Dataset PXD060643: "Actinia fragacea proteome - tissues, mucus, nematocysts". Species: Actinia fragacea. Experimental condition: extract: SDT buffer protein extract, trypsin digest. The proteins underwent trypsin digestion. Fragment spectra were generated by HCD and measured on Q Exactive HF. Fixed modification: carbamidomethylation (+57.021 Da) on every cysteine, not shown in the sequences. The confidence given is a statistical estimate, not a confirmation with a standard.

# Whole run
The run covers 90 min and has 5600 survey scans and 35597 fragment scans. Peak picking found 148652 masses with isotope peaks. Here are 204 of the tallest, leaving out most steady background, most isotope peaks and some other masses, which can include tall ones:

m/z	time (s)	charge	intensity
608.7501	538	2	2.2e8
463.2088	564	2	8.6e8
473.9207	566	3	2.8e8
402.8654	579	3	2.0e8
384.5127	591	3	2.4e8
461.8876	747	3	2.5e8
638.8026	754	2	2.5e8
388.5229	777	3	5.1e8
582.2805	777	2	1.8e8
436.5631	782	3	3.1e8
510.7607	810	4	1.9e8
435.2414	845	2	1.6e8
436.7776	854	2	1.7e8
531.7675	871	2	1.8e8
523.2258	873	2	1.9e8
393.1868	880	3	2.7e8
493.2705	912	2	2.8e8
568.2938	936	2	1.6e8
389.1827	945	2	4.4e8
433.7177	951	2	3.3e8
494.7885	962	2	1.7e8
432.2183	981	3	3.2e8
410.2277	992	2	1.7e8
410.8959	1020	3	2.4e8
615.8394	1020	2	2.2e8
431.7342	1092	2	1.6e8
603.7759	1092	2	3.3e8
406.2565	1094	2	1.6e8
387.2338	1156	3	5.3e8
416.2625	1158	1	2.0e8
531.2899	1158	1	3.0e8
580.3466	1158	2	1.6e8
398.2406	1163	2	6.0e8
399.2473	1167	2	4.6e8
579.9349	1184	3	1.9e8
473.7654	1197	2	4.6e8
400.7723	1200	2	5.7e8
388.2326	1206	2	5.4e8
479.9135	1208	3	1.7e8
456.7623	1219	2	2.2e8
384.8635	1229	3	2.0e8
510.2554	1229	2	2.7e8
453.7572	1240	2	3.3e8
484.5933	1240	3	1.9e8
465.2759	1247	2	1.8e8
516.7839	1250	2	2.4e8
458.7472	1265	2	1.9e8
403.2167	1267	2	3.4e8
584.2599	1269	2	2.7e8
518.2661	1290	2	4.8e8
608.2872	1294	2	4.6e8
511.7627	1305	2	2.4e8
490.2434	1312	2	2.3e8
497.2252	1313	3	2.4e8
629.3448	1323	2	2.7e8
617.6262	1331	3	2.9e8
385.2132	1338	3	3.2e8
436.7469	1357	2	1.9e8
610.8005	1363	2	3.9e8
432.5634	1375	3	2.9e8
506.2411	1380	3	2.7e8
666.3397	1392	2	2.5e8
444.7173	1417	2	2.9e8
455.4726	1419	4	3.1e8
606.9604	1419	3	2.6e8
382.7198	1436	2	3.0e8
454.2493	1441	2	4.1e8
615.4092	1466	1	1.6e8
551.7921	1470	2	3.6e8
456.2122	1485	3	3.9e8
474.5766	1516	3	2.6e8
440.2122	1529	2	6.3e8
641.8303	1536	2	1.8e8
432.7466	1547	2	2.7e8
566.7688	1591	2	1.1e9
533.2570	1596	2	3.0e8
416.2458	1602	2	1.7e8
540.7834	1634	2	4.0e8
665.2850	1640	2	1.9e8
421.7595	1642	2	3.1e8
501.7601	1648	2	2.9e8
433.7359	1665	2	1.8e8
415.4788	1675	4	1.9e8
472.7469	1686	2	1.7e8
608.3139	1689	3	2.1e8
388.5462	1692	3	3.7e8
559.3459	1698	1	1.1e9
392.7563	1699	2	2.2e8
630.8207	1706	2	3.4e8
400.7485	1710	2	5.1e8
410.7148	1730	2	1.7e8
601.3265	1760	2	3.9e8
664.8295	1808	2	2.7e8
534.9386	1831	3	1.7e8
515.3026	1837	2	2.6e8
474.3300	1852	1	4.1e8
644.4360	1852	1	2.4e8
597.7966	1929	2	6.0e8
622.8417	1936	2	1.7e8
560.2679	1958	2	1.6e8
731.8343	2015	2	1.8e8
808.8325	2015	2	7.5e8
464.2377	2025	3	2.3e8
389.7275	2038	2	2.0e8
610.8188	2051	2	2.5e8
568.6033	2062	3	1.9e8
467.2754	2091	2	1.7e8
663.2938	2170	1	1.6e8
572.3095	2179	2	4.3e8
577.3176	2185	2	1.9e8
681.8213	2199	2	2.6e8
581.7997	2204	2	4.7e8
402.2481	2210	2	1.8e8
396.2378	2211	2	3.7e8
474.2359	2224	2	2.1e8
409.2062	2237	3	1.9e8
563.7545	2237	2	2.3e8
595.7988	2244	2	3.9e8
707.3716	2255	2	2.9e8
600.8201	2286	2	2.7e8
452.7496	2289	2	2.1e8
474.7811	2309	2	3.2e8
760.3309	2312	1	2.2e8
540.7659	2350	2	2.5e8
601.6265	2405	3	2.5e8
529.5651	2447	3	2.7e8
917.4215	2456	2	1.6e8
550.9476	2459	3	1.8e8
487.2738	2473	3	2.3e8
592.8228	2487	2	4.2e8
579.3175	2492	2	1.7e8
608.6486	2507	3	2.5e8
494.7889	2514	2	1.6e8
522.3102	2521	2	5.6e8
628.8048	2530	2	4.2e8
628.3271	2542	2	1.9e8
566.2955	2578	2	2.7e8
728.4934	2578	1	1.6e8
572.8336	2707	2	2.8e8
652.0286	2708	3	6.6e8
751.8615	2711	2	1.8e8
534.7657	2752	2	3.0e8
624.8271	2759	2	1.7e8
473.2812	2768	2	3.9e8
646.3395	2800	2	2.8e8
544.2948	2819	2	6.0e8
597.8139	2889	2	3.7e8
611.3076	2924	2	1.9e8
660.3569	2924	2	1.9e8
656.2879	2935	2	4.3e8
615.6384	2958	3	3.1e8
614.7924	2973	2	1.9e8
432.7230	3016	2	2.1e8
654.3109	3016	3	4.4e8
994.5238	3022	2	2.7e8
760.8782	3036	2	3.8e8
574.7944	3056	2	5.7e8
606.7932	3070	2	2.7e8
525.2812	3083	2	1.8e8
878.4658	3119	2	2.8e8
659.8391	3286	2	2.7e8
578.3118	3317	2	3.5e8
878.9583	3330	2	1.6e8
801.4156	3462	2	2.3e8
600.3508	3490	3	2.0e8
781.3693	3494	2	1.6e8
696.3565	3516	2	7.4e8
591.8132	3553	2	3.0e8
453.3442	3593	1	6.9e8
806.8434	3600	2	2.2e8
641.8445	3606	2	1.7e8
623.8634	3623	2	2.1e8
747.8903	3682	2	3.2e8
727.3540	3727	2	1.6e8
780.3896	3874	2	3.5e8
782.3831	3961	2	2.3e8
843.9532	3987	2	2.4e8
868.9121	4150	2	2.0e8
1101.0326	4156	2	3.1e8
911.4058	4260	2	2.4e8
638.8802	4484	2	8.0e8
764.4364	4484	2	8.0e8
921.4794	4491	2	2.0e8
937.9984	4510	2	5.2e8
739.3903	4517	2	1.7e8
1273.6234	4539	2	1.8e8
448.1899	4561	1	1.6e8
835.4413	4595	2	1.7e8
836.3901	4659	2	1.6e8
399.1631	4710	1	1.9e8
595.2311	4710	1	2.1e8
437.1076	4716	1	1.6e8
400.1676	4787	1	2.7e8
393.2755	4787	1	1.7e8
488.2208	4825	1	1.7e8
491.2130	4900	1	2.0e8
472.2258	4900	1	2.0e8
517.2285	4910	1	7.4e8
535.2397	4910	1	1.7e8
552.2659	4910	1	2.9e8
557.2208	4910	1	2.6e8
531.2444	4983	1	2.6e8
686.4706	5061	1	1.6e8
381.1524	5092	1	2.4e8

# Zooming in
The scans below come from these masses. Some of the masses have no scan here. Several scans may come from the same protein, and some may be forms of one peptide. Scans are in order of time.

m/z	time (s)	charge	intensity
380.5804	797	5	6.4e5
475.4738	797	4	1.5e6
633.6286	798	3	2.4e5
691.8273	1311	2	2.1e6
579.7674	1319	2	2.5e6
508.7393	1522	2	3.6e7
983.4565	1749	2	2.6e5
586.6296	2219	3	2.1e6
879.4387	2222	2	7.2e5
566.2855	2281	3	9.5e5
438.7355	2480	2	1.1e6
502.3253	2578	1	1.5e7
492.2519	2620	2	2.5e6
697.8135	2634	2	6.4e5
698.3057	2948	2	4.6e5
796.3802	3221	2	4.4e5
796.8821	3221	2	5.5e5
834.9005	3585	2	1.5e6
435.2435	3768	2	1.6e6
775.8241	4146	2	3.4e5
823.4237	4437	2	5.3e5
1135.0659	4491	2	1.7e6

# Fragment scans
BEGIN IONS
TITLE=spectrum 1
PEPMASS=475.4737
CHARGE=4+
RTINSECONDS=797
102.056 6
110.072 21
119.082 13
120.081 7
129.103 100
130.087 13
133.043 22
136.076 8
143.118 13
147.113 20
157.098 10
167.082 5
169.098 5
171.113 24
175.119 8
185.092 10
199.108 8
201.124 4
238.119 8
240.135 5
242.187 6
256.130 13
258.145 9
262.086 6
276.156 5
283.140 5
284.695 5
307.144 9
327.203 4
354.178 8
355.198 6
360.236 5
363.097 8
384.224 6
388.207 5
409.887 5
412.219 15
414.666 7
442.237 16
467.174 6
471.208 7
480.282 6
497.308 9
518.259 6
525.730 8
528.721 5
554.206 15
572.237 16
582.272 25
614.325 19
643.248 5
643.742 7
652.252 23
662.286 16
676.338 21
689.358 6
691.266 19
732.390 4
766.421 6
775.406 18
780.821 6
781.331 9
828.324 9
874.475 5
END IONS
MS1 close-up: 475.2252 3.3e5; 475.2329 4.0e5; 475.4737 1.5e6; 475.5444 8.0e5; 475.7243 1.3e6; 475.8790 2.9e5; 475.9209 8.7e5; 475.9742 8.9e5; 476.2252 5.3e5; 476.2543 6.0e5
Best hit: LKPSAVCSDLHHSCCK, probability 0.99
Source protein: Uncharacterized protein LOC116286609 (LOC116286609, A0A6P8H8E7, Actinia tenebrosa)
Fragment ions: 147.113 -> y(1), 307.144 -> y(2), 467.174 -> y(3), 554.206 -> y(4), 691.266 -> y(5), 828.324 -> y(6), 414.666 -> y(6)^2, 471.208 -> y(7)^2, 528.721 -> y(8)^2, 572.237 -> y(9)^2, 652.252 -> y(10)^2, 780.821 -> y(13)^2, 242.187 -> b(2), 497.308 -> b(5), 129.103 -> y(1)-H2O, 130.087 -> y(1)-NH3, 643.248 -> y(10)-H2O^2, 643.742 -> y(10)-NH3^2, 480.282 -> b(5)-NH3, 238.119 -> int PSA-H2O, 240.135 -> int SAV-H2O, 256.130 -> int PSA, 258.145 -> int SAV, 355.198 -> int PSAV, 363.097 -> int CSD, 384.224 -> int KPSA, 388.207 -> int LHH, 110.072 -> imm H, 133.043 -> imm C(cam)

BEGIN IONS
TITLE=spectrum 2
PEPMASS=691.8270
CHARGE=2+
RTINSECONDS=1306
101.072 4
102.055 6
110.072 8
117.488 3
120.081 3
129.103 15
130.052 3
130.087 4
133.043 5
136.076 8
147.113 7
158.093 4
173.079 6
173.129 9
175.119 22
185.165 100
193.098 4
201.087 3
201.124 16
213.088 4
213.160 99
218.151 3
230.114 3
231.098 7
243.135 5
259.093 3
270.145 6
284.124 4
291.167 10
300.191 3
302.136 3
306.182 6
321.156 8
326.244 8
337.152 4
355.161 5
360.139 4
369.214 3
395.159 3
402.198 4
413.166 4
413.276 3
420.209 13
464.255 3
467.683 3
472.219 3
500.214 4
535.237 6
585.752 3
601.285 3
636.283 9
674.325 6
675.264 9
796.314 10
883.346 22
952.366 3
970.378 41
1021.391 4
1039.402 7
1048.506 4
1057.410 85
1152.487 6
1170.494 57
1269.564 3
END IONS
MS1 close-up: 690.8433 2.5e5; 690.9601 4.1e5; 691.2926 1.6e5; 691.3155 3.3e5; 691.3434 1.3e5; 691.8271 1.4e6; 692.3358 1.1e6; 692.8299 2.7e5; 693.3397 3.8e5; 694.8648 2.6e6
Best hit: LVISSSCTDEGSK, probability 0.99
Source protein: Uncharacterized protein LOC116286609 (LOC116286609, A0A6P8H8E7, Actinia tenebrosa)
Fragment ions: 147.113 -> y(1), 291.167 -> y(3), 420.209 -> y(4), 535.237 -> y(5), 636.283 -> y(6), 796.314 -> y(7), 883.346 -> y(8), 970.378 -> y(9), 1057.410 -> y(10), 1170.494 -> y(11), 585.752 -> y(11)^2, 1269.564 -> y(12), 213.160 -> b(2), 326.244 -> b(3), 413.276 -> b(4), 129.103 -> y(1)-H2O, 130.087 -> y(1)-NH3, 402.198 -> y(4)-H2O, 952.366 -> y(9)-H2O, 1039.402 -> y(10)-H2O, 1152.487 -> y(11)-H2O, 185.165 -> a(2), 173.129 -> int IS-CO, 201.124 -> int IS, 300.191 -> int VIS, 102.055 -> imm E, 133.043 -> imm C(cam)

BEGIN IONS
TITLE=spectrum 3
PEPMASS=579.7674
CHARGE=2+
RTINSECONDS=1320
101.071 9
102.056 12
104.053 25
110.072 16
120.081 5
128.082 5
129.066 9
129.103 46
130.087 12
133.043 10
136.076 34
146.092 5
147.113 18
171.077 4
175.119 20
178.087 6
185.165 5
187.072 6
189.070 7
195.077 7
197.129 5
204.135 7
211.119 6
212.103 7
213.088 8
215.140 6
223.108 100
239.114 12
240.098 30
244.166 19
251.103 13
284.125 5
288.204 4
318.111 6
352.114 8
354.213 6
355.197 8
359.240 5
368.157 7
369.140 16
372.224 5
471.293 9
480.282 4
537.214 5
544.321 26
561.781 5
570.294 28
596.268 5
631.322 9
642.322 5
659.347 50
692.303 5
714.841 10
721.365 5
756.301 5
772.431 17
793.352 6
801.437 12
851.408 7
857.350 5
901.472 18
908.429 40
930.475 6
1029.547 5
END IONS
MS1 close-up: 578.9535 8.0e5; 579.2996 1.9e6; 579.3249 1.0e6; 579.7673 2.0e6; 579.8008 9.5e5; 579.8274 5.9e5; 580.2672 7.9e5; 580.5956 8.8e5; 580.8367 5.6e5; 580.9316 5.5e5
Best hit: SYGGYCVQPK, probability 0.99
Source protein: Uncharacterized protein LOC116286609 (LOC116286609, A0A6P8H8E7, Actinia tenebrosa)
Fragment ions: 147.113 -> y(1), 244.166 -> y(2), 372.224 -> y(3), 471.293 -> y(4), 631.322 -> y(5), 851.408 -> y(7), 908.429 -> y(8), 251.103 -> b(2), 129.103 -> y(1)-H2O, 130.087 -> y(1)-NH3, 354.213 -> y(3)-H2O, 355.197 -> y(3)-NH3, 223.108 -> a(2), 101.071 -> imm Q, 133.043 -> imm C(cam), 136.076 -> imm Y

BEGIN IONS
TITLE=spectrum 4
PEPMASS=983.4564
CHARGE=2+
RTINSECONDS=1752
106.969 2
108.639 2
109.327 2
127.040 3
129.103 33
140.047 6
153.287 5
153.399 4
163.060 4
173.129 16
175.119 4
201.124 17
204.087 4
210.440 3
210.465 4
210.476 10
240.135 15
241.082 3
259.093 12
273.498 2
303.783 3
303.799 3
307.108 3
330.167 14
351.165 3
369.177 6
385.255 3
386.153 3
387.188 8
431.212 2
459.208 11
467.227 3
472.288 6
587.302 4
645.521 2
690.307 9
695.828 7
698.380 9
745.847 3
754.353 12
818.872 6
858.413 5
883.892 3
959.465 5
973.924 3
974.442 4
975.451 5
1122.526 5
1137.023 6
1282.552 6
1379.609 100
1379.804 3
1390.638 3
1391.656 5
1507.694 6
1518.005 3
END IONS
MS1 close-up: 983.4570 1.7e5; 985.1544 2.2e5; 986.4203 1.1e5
Best hit: TVEEKPCYTCPESPIR, probability 0.99
Source protein: Uncharacterized protein LOC116286609 (LOC116286609, A0A6P8H8E7, Actinia tenebrosa)
Fragment ions: 175.119 -> y(1), 385.255 -> y(3), 472.288 -> y(4), 698.380 -> y(6), 858.413 -> y(7), 959.465 -> y(8), 1122.526 -> y(9), 1282.552 -> y(10), 1379.609 -> y(11), 690.307 -> y(11)^2, 1507.694 -> y(12), 754.353 -> y(12)^2, 818.872 -> y(13)^2, 201.124 -> b(2), 330.167 -> b(3), 459.208 -> b(4), 587.302 -> b(5), 745.847 -> y(12)-NH3^2, 173.129 -> a(2), 431.212 -> a(4), 974.442 -> p-H2O^2, 241.082 -> int EE-H2O, 259.093 -> int EE, 369.177 -> int EEK-H2O, 387.188 -> int EEK

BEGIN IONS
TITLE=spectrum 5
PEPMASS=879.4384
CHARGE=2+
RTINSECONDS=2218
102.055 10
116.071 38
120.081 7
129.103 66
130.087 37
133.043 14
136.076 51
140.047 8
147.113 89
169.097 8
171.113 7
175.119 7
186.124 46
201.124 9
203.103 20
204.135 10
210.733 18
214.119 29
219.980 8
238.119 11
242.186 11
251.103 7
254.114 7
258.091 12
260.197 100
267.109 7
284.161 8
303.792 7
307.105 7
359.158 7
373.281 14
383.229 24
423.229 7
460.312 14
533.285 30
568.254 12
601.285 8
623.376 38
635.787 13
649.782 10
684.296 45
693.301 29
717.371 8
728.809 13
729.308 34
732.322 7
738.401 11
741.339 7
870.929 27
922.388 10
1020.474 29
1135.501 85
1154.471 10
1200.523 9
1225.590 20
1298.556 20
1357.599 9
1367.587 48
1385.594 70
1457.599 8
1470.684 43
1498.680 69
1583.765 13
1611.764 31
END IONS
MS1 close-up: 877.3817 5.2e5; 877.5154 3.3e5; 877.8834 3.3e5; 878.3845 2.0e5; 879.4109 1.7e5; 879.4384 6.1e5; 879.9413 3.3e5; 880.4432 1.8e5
Best hit: NVYRPSTSDDYSILK, probability 0.99
Source protein: Uncharacterized protein LOC116286609 (LOC116286609, A0A6P8H8E7, Actinia tenebrosa)
Fragment ions: 147.113 -> y(1), 260.197 -> y(2), 373.281 -> y(3), 460.312 -> y(4), 623.376 -> y(5), 738.401 -> y(6), 1225.590 -> y(11), 214.119 -> b(2), 533.285 -> b(4), 717.371 -> b(6), 1020.474 -> b(9), 1135.501 -> b(10), 568.254 -> b(10)^2, 1298.556 -> b(11), 649.782 -> b(11)^2, 1385.594 -> b(12), 693.301 -> b(12)^2, 1498.680 -> b(13), 1611.764 -> b(14), 129.103 -> y(1)-H2O, 130.087 -> y(1)-NH3, 242.186 -> y(2)-H2O, 1367.587 -> b(12)-H2O, 684.296 -> b(12)-H2O^2, 186.124 -> a(2), 1357.599 -> a(12), 1470.684 -> a(13), 1583.765 -> a(14), 870.929 -> p-NH3^2, 201.124 -> int SI, 251.103 -> int YS, 136.076 -> imm Y

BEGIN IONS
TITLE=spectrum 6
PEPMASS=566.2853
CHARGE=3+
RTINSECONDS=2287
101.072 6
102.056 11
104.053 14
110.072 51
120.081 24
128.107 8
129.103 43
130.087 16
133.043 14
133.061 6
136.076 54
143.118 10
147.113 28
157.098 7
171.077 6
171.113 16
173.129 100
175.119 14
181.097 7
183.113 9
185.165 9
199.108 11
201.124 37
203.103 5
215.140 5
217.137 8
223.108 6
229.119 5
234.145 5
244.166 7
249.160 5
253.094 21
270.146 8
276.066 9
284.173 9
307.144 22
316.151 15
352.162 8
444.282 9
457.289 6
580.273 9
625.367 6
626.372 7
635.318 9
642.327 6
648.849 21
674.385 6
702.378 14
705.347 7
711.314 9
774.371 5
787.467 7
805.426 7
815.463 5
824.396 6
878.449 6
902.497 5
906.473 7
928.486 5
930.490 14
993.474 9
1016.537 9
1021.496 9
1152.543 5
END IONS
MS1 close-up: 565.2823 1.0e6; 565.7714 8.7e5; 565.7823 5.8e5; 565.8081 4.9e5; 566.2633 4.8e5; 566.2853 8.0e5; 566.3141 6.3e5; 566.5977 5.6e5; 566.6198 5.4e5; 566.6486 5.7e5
Best hit: SLYSTENDLEEIKR, probability 0.90
Source protein: WASH complex subunit 1-like (LOC116288382, A0A6P8H3S6, Actinia tenebrosa)
Fragment ions: 175.119 -> y(1), 674.385 -> y(5), 787.467 -> y(6), 902.497 -> y(7), 1016.537 -> y(8), 201.124 -> b(2), 183.113 -> b(2)-H2O, 173.129 -> a(2), 102.056 -> imm E, 136.076 -> imm Y

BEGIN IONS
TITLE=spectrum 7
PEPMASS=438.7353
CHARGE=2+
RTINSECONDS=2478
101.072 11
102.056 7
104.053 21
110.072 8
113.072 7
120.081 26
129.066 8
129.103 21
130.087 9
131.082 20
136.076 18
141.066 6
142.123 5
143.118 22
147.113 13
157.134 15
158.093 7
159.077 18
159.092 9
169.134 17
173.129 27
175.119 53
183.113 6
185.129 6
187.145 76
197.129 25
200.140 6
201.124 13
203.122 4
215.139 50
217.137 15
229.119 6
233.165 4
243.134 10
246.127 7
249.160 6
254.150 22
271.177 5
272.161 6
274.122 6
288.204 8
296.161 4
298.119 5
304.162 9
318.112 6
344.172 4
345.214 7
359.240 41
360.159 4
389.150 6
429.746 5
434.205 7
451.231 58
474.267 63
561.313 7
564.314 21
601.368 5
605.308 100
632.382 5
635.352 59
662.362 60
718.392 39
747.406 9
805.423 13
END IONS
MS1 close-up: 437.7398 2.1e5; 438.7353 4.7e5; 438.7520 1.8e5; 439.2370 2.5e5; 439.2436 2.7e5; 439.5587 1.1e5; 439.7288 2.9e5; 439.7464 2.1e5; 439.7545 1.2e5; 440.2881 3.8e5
Best hit: ASLMDAIR, probability 0.99
Source protein: WASH complex subunit 1-like (LOC116288382, A0A6P8H3S6, Actinia tenebrosa)
Fragment ions: 175.119 -> y(1), 288.204 -> y(2), 359.240 -> y(3), 474.267 -> y(4), 605.308 -> y(5), 718.392 -> y(6), 805.423 -> y(7), 159.077 -> b(2), 272.161 -> b(3), 158.093 -> y(1)-NH3, 271.177 -> y(2)-NH3, 141.066 -> b(2)-H2O, 254.150 -> b(3)-H2O, 131.082 -> a(2), 318.112 -> int MDA, 360.159 -> int LMD, 104.053 -> imm M

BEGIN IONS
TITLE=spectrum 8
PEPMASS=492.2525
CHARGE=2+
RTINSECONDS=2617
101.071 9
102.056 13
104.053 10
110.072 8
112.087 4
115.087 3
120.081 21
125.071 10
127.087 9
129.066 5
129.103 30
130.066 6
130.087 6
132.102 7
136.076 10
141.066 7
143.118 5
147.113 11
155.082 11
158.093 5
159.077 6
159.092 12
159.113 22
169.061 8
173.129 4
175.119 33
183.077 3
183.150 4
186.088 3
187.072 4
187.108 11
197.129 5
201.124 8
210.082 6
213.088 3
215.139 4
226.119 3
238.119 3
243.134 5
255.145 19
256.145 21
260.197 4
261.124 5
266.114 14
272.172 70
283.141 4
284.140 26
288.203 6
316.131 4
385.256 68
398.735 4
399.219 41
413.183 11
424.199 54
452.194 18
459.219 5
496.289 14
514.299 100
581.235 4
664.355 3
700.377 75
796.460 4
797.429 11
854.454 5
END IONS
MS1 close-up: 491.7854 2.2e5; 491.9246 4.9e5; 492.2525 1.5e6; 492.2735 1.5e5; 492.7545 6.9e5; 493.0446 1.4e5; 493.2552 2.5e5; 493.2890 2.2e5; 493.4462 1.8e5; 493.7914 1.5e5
Best hit: EGPWELPR, probability 0.99
Source protein: Uncharacterized protein LOC116286609 (LOC116286609, A0A6P8H8E7, Actinia tenebrosa)
Fragment ions: 175.119 -> y(1), 272.172 -> y(2), 385.256 -> y(3), 514.299 -> y(4), 700.377 -> y(5), 797.429 -> y(6), 399.219 -> y(6)^2, 854.454 -> y(7), 187.072 -> b(2), 158.093 -> y(1)-NH3, 255.145 -> y(2)-NH3, 496.289 -> y(4)-H2O, 169.061 -> b(2)-H2O, 266.114 -> b(3)-H2O, 452.194 -> b(4)-H2O, 581.235 -> b(5)-H2O, 102.056 -> a(1), 159.077 -> a(2), 127.087 -> int GP-CO, 155.082 -> int GP, 215.139 -> int EL-CO, 243.134 -> int EL, 256.145 -> int PW-CO, 284.140 -> int PW, 316.131 -> int WE, 413.183 -> int PWE, 112.087 -> imm R-NH3, 159.092 -> imm W

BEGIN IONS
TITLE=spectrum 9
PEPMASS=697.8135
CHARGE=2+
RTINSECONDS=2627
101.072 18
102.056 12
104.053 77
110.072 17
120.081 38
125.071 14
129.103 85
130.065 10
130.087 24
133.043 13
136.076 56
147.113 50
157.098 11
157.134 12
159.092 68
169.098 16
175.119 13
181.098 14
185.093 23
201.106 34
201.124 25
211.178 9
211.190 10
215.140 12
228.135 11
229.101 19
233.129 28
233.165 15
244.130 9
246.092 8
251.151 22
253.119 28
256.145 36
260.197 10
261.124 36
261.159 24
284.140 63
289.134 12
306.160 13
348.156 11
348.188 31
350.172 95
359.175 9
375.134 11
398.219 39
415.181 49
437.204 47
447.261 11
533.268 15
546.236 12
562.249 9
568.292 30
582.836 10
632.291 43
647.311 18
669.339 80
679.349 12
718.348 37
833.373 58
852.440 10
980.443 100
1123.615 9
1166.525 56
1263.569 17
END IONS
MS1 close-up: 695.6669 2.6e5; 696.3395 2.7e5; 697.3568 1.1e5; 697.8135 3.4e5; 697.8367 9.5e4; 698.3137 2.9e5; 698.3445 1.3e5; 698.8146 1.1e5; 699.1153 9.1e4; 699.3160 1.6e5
Best hit: MPWFDANGQSNK, probability 0.99
Source protein: Uncharacterized protein LOC116286609 (LOC116286609, A0A6P8H8E7, Actinia tenebrosa)
Fragment ions: 147.113 -> y(1), 261.159 -> y(2), 348.188 -> y(3), 533.268 -> y(5), 647.311 -> y(6), 718.348 -> y(7), 833.373 -> y(8), 980.443 -> y(9), 1166.525 -> y(10), 1263.569 -> y(11), 632.291 -> y(11)^2, 229.101 -> b(2), 415.181 -> b(3), 562.249 -> b(4), 129.103 -> y(1)-H2O, 130.087 -> y(1)-NH3, 244.130 -> y(2)-NH3, 201.106 -> a(2), 256.145 -> int PW-CO, 284.140 -> int PW, 546.236 -> int PWFD, 101.072 -> imm Q, 104.053 -> imm M, 120.081 -> imm F, 159.092 -> imm W

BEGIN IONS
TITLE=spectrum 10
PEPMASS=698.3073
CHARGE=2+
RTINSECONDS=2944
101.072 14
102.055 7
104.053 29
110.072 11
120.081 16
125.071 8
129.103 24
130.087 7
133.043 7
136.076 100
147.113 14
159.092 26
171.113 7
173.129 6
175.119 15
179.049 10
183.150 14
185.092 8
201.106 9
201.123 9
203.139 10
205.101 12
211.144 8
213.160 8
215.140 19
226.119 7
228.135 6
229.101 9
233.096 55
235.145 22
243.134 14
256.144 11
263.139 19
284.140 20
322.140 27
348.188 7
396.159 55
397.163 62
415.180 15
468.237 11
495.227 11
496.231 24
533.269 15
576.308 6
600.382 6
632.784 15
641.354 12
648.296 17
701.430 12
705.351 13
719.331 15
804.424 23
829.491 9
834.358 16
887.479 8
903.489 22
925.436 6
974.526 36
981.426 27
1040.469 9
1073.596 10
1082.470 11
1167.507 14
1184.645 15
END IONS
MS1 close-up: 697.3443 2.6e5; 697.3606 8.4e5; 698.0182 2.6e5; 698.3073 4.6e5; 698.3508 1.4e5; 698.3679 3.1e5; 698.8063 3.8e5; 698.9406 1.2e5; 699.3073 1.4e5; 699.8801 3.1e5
Relative to scan 9, the neutral mass is about 0.99 Da heavier. The peaks in common include scan 9's b(2), b(3), y(1), y(3) and y(5). Moved by the same mass: that scan's y(6) to 648.296, y(7) to 719.331, y(8) to 834.358, y(9) to 981.426, y(10) to 1167.507.
Best hit: MPWFDAN[Deamidated]GQSNK, probability 0.99
Source protein: Uncharacterized protein LOC116286609 (LOC116286609, A0A6P8H8E7, Actinia tenebrosa)
Fragment ions: 147.113 -> y(1), 348.188 -> y(3), 533.269 -> y(5), 648.296 -> y(6), 719.331 -> y(7), 834.358 -> y(8), 981.426 -> y(9), 1167.507 -> y(10), 632.784 -> y(11)^2, 229.101 -> b(2), 415.180 -> b(3), 129.103 -> y(1)-H2O, 130.087 -> y(1)-NH3, 201.106 -> a(2), 101.072 -> imm Q, 104.053 -> imm M, 120.081 -> imm F, 159.092 -> imm W

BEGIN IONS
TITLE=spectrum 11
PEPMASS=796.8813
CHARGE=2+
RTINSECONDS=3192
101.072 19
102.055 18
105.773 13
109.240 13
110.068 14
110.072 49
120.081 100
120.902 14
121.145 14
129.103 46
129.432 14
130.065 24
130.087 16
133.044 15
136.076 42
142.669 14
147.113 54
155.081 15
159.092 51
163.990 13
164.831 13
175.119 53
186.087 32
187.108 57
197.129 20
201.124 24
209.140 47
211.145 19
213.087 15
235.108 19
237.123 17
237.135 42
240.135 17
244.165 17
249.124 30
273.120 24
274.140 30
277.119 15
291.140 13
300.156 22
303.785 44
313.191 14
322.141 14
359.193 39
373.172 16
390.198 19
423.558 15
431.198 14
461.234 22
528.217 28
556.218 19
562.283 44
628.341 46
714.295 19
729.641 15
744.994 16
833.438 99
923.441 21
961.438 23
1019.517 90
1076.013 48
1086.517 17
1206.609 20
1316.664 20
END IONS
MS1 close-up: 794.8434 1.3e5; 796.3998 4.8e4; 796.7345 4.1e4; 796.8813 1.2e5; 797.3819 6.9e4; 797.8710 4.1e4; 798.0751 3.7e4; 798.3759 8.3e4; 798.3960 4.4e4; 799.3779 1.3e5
Best hit: ANSNWWGTITANEK via the M+1 peak, probability 0.99
Source protein: a variant or close relative of Uncharacterized protein LOC116286609 (LOC116286609, A0A6P8H8E7, Actinia tenebrosa)
Fragment ions: 147.113 -> y(1), 390.198 -> y(3), 461.234 -> y(4), 562.283 -> y(5), 833.438 -> y(8), 1019.517 -> y(9), 186.087 -> b(2), 273.120 -> b(3), 129.103 -> y(1)-H2O, 130.087 -> y(1)-NH3, 373.172 -> y(3)-NH3, 556.218 -> b(5)-NH3, 102.055 -> imm E, 159.092 -> imm W

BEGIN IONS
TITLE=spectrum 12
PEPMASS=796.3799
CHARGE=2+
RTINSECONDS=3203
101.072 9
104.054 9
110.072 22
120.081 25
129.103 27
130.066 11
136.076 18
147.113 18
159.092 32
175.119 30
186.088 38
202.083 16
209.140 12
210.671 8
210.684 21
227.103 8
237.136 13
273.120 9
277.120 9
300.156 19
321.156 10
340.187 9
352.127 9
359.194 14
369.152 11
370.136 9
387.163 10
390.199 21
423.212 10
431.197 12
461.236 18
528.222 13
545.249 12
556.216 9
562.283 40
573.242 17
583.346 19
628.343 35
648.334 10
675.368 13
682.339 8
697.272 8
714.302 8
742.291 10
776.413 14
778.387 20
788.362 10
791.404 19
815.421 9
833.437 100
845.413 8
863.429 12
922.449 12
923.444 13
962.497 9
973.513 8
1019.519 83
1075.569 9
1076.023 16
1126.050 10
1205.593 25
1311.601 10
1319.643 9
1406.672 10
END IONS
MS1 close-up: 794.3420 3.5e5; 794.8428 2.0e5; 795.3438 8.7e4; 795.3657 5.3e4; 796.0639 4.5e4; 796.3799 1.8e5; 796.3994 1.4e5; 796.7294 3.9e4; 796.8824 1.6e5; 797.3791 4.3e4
Best hit: ANSNWWGTITANEK, probability 0.99
Source protein: a variant or close relative of Uncharacterized protein LOC116286609 (LOC116286609, A0A6P8H8E7, Actinia tenebrosa)
Fragment ions: 147.113 -> y(1), 390.199 -> y(3), 461.236 -> y(4), 562.283 -> y(5), 675.368 -> y(6), 776.413 -> y(7), 833.437 -> y(8), 1019.519 -> y(9), 1205.593 -> y(10), 1319.643 -> y(11), 1406.672 -> y(12), 186.088 -> b(2), 273.120 -> b(3), 387.163 -> b(4), 573.242 -> b(5), 129.103 -> y(1)-H2O, 815.421 -> y(8)-H2O, 369.152 -> b(4)-H2O, 370.136 -> b(4)-NH3, 556.216 -> b(5)-NH3, 742.291 -> b(6)-NH3, 545.249 -> a(5), 202.083 -> int NS, 159.092 -> imm W

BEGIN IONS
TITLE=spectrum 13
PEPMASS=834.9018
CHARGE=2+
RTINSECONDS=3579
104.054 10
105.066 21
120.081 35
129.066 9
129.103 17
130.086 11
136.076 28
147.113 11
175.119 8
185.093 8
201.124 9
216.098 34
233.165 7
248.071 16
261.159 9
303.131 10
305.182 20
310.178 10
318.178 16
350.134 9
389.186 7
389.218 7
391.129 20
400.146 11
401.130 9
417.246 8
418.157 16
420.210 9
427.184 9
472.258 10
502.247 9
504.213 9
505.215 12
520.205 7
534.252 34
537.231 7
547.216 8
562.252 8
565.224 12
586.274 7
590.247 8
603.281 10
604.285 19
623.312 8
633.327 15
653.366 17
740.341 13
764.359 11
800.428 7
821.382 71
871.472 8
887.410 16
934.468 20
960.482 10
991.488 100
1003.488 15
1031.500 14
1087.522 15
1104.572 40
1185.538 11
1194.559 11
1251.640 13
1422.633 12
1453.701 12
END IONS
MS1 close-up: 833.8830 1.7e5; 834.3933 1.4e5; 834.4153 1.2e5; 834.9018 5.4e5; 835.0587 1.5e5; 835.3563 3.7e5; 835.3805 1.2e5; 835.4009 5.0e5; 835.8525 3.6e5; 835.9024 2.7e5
Best hit: TNSDFLGLGMVNDGTK, probability 0.99
Source protein: Uncharacterized protein LOC116286609 (LOC116286609, A0A6P8H8E7, Actinia tenebrosa)
Fragment ions: 147.113 -> y(1), 305.182 -> y(3), 420.210 -> y(4), 534.252 -> y(5), 633.327 -> y(6), 764.359 -> y(7), 821.382 -> y(8), 934.468 -> y(9), 991.488 -> y(10), 1104.572 -> y(11), 1251.640 -> y(12), 1453.701 -> y(14), 216.098 -> b(2), 303.131 -> b(3), 418.157 -> b(4), 565.224 -> b(5), 129.103 -> y(1)-H2O, 130.086 -> y(1)-NH3, 400.146 -> b(4)-H2O, 401.130 -> b(4)-NH3, 547.216 -> b(5)-H2O, 537.231 -> a(5), 233.165 -> int FL-CO, 261.159 -> int FL, 350.134 -> int SDF, 104.054 -> imm M, 120.081 -> imm F
Likely also present: TTSGEYCAFPFVYK, 2+, precursor 835.38. Ions: 310.178 -> y(2), 653.366 -> y(5), 871.472 -> y(7), 1031.500 -> y(8), 1194.559 -> y(9)

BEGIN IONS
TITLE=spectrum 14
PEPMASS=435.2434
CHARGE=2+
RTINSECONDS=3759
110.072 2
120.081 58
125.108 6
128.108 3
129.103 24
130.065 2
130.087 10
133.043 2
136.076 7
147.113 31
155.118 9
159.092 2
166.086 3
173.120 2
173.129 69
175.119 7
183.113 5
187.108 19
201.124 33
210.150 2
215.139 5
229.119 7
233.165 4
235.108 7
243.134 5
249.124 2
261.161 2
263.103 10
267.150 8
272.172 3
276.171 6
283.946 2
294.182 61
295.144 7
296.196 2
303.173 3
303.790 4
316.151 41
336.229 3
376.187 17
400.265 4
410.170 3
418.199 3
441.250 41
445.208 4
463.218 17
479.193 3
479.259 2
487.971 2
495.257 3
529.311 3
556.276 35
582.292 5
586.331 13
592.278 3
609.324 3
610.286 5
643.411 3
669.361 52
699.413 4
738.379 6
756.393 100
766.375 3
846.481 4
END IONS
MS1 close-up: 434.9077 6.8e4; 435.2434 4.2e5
Best hit: LSLDFFK, probability 0.99
Source protein: Uncharacterized protein LOC116286609 (LOC116286609, A0A6P8H8E7, Actinia tenebrosa)
Fragment ions: 147.113 -> y(1), 294.182 -> y(2), 441.250 -> y(3), 556.276 -> y(4), 669.361 -> y(5), 756.393 -> y(6), 201.124 -> b(2), 129.103 -> y(1)-H2O, 130.087 -> y(1)-NH3, 276.171 -> y(2)-H2O, 738.379 -> y(6)-H2O, 183.113 -> b(2)-H2O, 296.196 -> b(3)-H2O, 173.129 -> a(2), 229.119 -> int LD, 235.108 -> int DF-CO, 263.103 -> int DF, 267.150 -> int FF-CO, 295.144 -> int FF, 316.151 -> int SLD, 376.187 -> int LDF, 410.170 -> int DFF, 463.218 -> int SLDF, 120.081 -> imm F

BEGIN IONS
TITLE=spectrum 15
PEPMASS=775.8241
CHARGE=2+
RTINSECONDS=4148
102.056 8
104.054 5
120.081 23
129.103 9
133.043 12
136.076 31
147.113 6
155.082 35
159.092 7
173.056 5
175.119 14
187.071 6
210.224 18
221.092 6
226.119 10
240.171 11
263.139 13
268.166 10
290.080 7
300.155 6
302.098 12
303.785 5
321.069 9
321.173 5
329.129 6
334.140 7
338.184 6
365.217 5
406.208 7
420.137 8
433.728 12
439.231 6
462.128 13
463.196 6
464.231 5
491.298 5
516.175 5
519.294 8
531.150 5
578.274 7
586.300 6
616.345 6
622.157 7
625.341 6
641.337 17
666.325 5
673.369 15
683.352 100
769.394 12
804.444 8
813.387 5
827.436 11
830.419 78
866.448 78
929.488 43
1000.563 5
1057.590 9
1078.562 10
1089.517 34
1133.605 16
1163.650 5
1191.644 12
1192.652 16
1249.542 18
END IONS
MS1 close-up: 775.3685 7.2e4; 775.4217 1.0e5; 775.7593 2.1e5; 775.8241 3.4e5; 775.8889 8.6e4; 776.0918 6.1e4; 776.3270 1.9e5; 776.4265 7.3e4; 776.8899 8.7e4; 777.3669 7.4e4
Best hit: DGECCVFPFTYR, probability 0.99
Source protein: Metalloendopeptidase (LOC116289599, A0A6P8HIK1, Actinia tenebrosa)
Fragment ions: 175.119 -> y(1), 338.184 -> y(2), 439.231 -> y(3), 586.300 -> y(4), 683.352 -> y(5), 830.419 -> y(6), 929.488 -> y(7), 1089.517 -> y(8), 1249.542 -> y(9), 173.056 -> b(2), 302.098 -> b(3), 462.128 -> b(4), 622.157 -> b(5), 666.325 -> y(5)-NH3, 813.387 -> y(6)-NH3, 187.071 -> int GE, 290.080 -> int EC, 321.069 -> int CC, 420.137 -> int CCV, 102.056 -> imm E, 120.081 -> imm F, 133.043 -> imm C(cam), 136.076 -> imm Y

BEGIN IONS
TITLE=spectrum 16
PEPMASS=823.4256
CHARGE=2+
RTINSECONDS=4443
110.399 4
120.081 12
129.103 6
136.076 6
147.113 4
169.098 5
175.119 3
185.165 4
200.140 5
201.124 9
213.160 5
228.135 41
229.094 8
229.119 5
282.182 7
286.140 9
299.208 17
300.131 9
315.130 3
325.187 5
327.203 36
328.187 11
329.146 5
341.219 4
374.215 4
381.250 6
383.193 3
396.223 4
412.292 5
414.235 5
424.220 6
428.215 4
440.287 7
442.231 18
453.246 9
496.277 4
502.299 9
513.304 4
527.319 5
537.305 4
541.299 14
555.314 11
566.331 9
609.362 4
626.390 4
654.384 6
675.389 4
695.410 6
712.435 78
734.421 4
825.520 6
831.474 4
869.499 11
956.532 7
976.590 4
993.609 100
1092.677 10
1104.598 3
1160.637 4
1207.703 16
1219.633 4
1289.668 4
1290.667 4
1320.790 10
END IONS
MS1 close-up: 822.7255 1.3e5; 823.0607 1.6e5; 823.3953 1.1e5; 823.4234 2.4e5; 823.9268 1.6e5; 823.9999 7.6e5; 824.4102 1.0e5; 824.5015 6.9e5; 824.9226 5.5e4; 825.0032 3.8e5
Best hit: NNAWSELGVGMLNLK, probability 0.50; another sequence or form, probability 0.50
Source protein: Nuclear pore complex protein Nup50-like (LOC116302828, A0A6P8INX9, Actinia tenebrosa), if the peptide is right
Fragment ions: 147.113 -> y(1), 675.389 -> y(6), 831.474 -> y(8), 537.305 -> y(10)^2, 1160.637 -> y(11), 229.094 -> b(2), 300.131 -> b(3), 129.103 -> y(1)-H2O
Likely also present: GGIVIDVPAIPINQLK, 2+, precursor 824.00. Ions: 228.135 -> b(3), 327.203 -> b(4), 440.287 -> b(5), 502.299 -> y(4), 555.314 -> b(6), 654.384 -> b(7), 712.435 -> y(6), 825.520 -> y(7), 993.609 -> y(9), 1092.677 -> y(10), 1207.703 -> y(11), 1320.790 -> y(12)

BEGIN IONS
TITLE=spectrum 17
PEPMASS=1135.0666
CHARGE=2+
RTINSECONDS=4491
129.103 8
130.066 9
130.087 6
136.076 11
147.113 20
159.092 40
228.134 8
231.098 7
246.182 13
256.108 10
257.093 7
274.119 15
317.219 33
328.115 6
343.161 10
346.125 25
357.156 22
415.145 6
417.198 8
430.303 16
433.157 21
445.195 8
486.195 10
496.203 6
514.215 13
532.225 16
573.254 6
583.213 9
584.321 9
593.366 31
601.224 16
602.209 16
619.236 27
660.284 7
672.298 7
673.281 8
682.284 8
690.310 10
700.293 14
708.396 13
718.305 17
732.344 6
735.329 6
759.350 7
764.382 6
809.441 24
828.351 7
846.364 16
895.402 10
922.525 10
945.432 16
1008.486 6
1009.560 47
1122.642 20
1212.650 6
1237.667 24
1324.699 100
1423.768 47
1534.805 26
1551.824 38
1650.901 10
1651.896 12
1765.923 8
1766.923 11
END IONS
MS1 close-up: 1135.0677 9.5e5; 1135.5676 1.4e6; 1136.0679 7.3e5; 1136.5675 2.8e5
Best hit: WSTEDVQVSDISLTDYIAVK, probability 0.99
Source protein: 40S ribosomal protein S5 (LOC116308666, A0A6P8J4M8, Actinia tenebrosa)
Fragment ions: 147.113 -> y(1), 246.182 -> y(2), 317.219 -> y(3), 430.303 -> y(4), 593.366 -> y(5), 708.396 -> y(6), 809.441 -> y(7), 922.525 -> y(8), 1009.560 -> y(9), 1122.642 -> y(10), 1237.667 -> y(11), 1324.699 -> y(12), 1423.768 -> y(13), 1551.824 -> y(14), 1650.901 -> y(15), 1765.923 -> y(16), 274.119 -> b(2), 619.236 -> b(5), 718.305 -> b(6), 846.364 -> b(7), 945.432 -> b(8), 129.103 -> y(1)-H2O, 130.087 -> y(1)-NH3, 1534.805 -> y(14)-NH3, 256.108 -> b(2)-H2O, 357.156 -> b(3)-H2O, 486.195 -> b(4)-H2O, 601.224 -> b(5)-H2O, 700.293 -> b(6)-H2O, 828.351 -> b(7)-H2O, 690.310 -> a(6), 228.134 -> int VQ, 231.098 -> int TE, 328.115 -> int TED-H2O, 343.161 -> int DVQ, 346.125 -> int TED, 417.198 -> int SLTD, 433.157 -> int STED, 445.195 -> int TEDV, 136.076 -> imm Y, 159.092 -> imm W, 1651.896 -> y(15) iso1, 1766.923 -> y(16) iso1

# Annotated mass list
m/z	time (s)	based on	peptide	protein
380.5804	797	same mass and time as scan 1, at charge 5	LKPSAVCSDLHHSCCK	Uncharacterized protein LOC116286609 (A0A6P8H8E7)
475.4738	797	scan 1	LKPSAVCSDLHHSCCK	Uncharacterized protein LOC116286609 (A0A6P8H8E7)
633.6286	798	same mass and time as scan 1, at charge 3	LKPSAVCSDLHHSCCK	Uncharacterized protein LOC116286609 (A0A6P8H8E7)
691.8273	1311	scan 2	LVISSSCTDEGSK	Uncharacterized protein LOC116286609 (A0A6P8H8E7)
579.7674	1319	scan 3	SYGGYCVQPK	Uncharacterized protein LOC116286609 (A0A6P8H8E7)
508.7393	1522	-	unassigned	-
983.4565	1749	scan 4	TVEEKPCYTCPESPIR	Uncharacterized protein LOC116286609 (A0A6P8H8E7)
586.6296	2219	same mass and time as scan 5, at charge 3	NVYRPSTSDDYSILK	Uncharacterized protein LOC116286609 (A0A6P8H8E7)
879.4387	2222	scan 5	NVYRPSTSDDYSILK	Uncharacterized protein LOC116286609 (A0A6P8H8E7)
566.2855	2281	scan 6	SLYSTENDLEEIKR	WASH complex subunit 1-like (A0A6P8H3S6)
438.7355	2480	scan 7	ASLMDAIR	WASH complex subunit 1-like (A0A6P8H3S6)
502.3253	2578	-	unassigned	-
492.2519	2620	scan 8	EGPWELPR	Uncharacterized protein LOC116286609 (A0A6P8H8E7)
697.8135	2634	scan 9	MPWFDANGQSNK	Uncharacterized protein LOC116286609 (A0A6P8H8E7)
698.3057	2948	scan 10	MPWFDAN[Deamidated]GQSNK	Uncharacterized protein LOC116286609 (A0A6P8H8E7)
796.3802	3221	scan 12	ANSNWWGTITANEK	a variant or close relative of Uncharacterized protein LOC116286609 (A0A6P8H8E7)
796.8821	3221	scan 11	ANSNWWGTITANEK via the M+1 peak	a variant or close relative of Uncharacterized protein LOC116286609 (A0A6P8H8E7)
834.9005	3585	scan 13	TNSDFLGLGMVNDGTK	Uncharacterized protein LOC116286609 (A0A6P8H8E7)
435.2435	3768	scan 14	LSLDFFK	Uncharacterized protein LOC116286609 (A0A6P8H8E7)
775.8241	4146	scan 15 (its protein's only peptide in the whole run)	DGECCVFPFTYR	Metalloendopeptidase (A0A6P8HIK1) (rests on one peptide)
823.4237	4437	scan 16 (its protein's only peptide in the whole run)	NNAWSELGVGMLNLK (uncertain)	Nuclear pore complex protein Nup50-like (A0A6P8INX9), if the peptide is right (rests on one peptide)
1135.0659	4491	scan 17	WSTEDVQVSDISLTDYIAVK	40S ribosomal protein S5 (A0A6P8J4M8)

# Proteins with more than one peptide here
- Scans 1, 2, 3, 4, 5, 8, 9, 10, 11, 12, 13 and 14: 10 peptides of Uncharacterized protein LOC116286609 (LOC116286609, A0A6P8H8E7, Actinia tenebrosa) or of its close relatives.
- Scans 6 and 7: 2 peptides of WASH complex subunit 1-like (LOC116288382, A0A6P8H3S6, Actinia tenebrosa). These scans cover residues 96-109 and 358-365 of its 472 residues.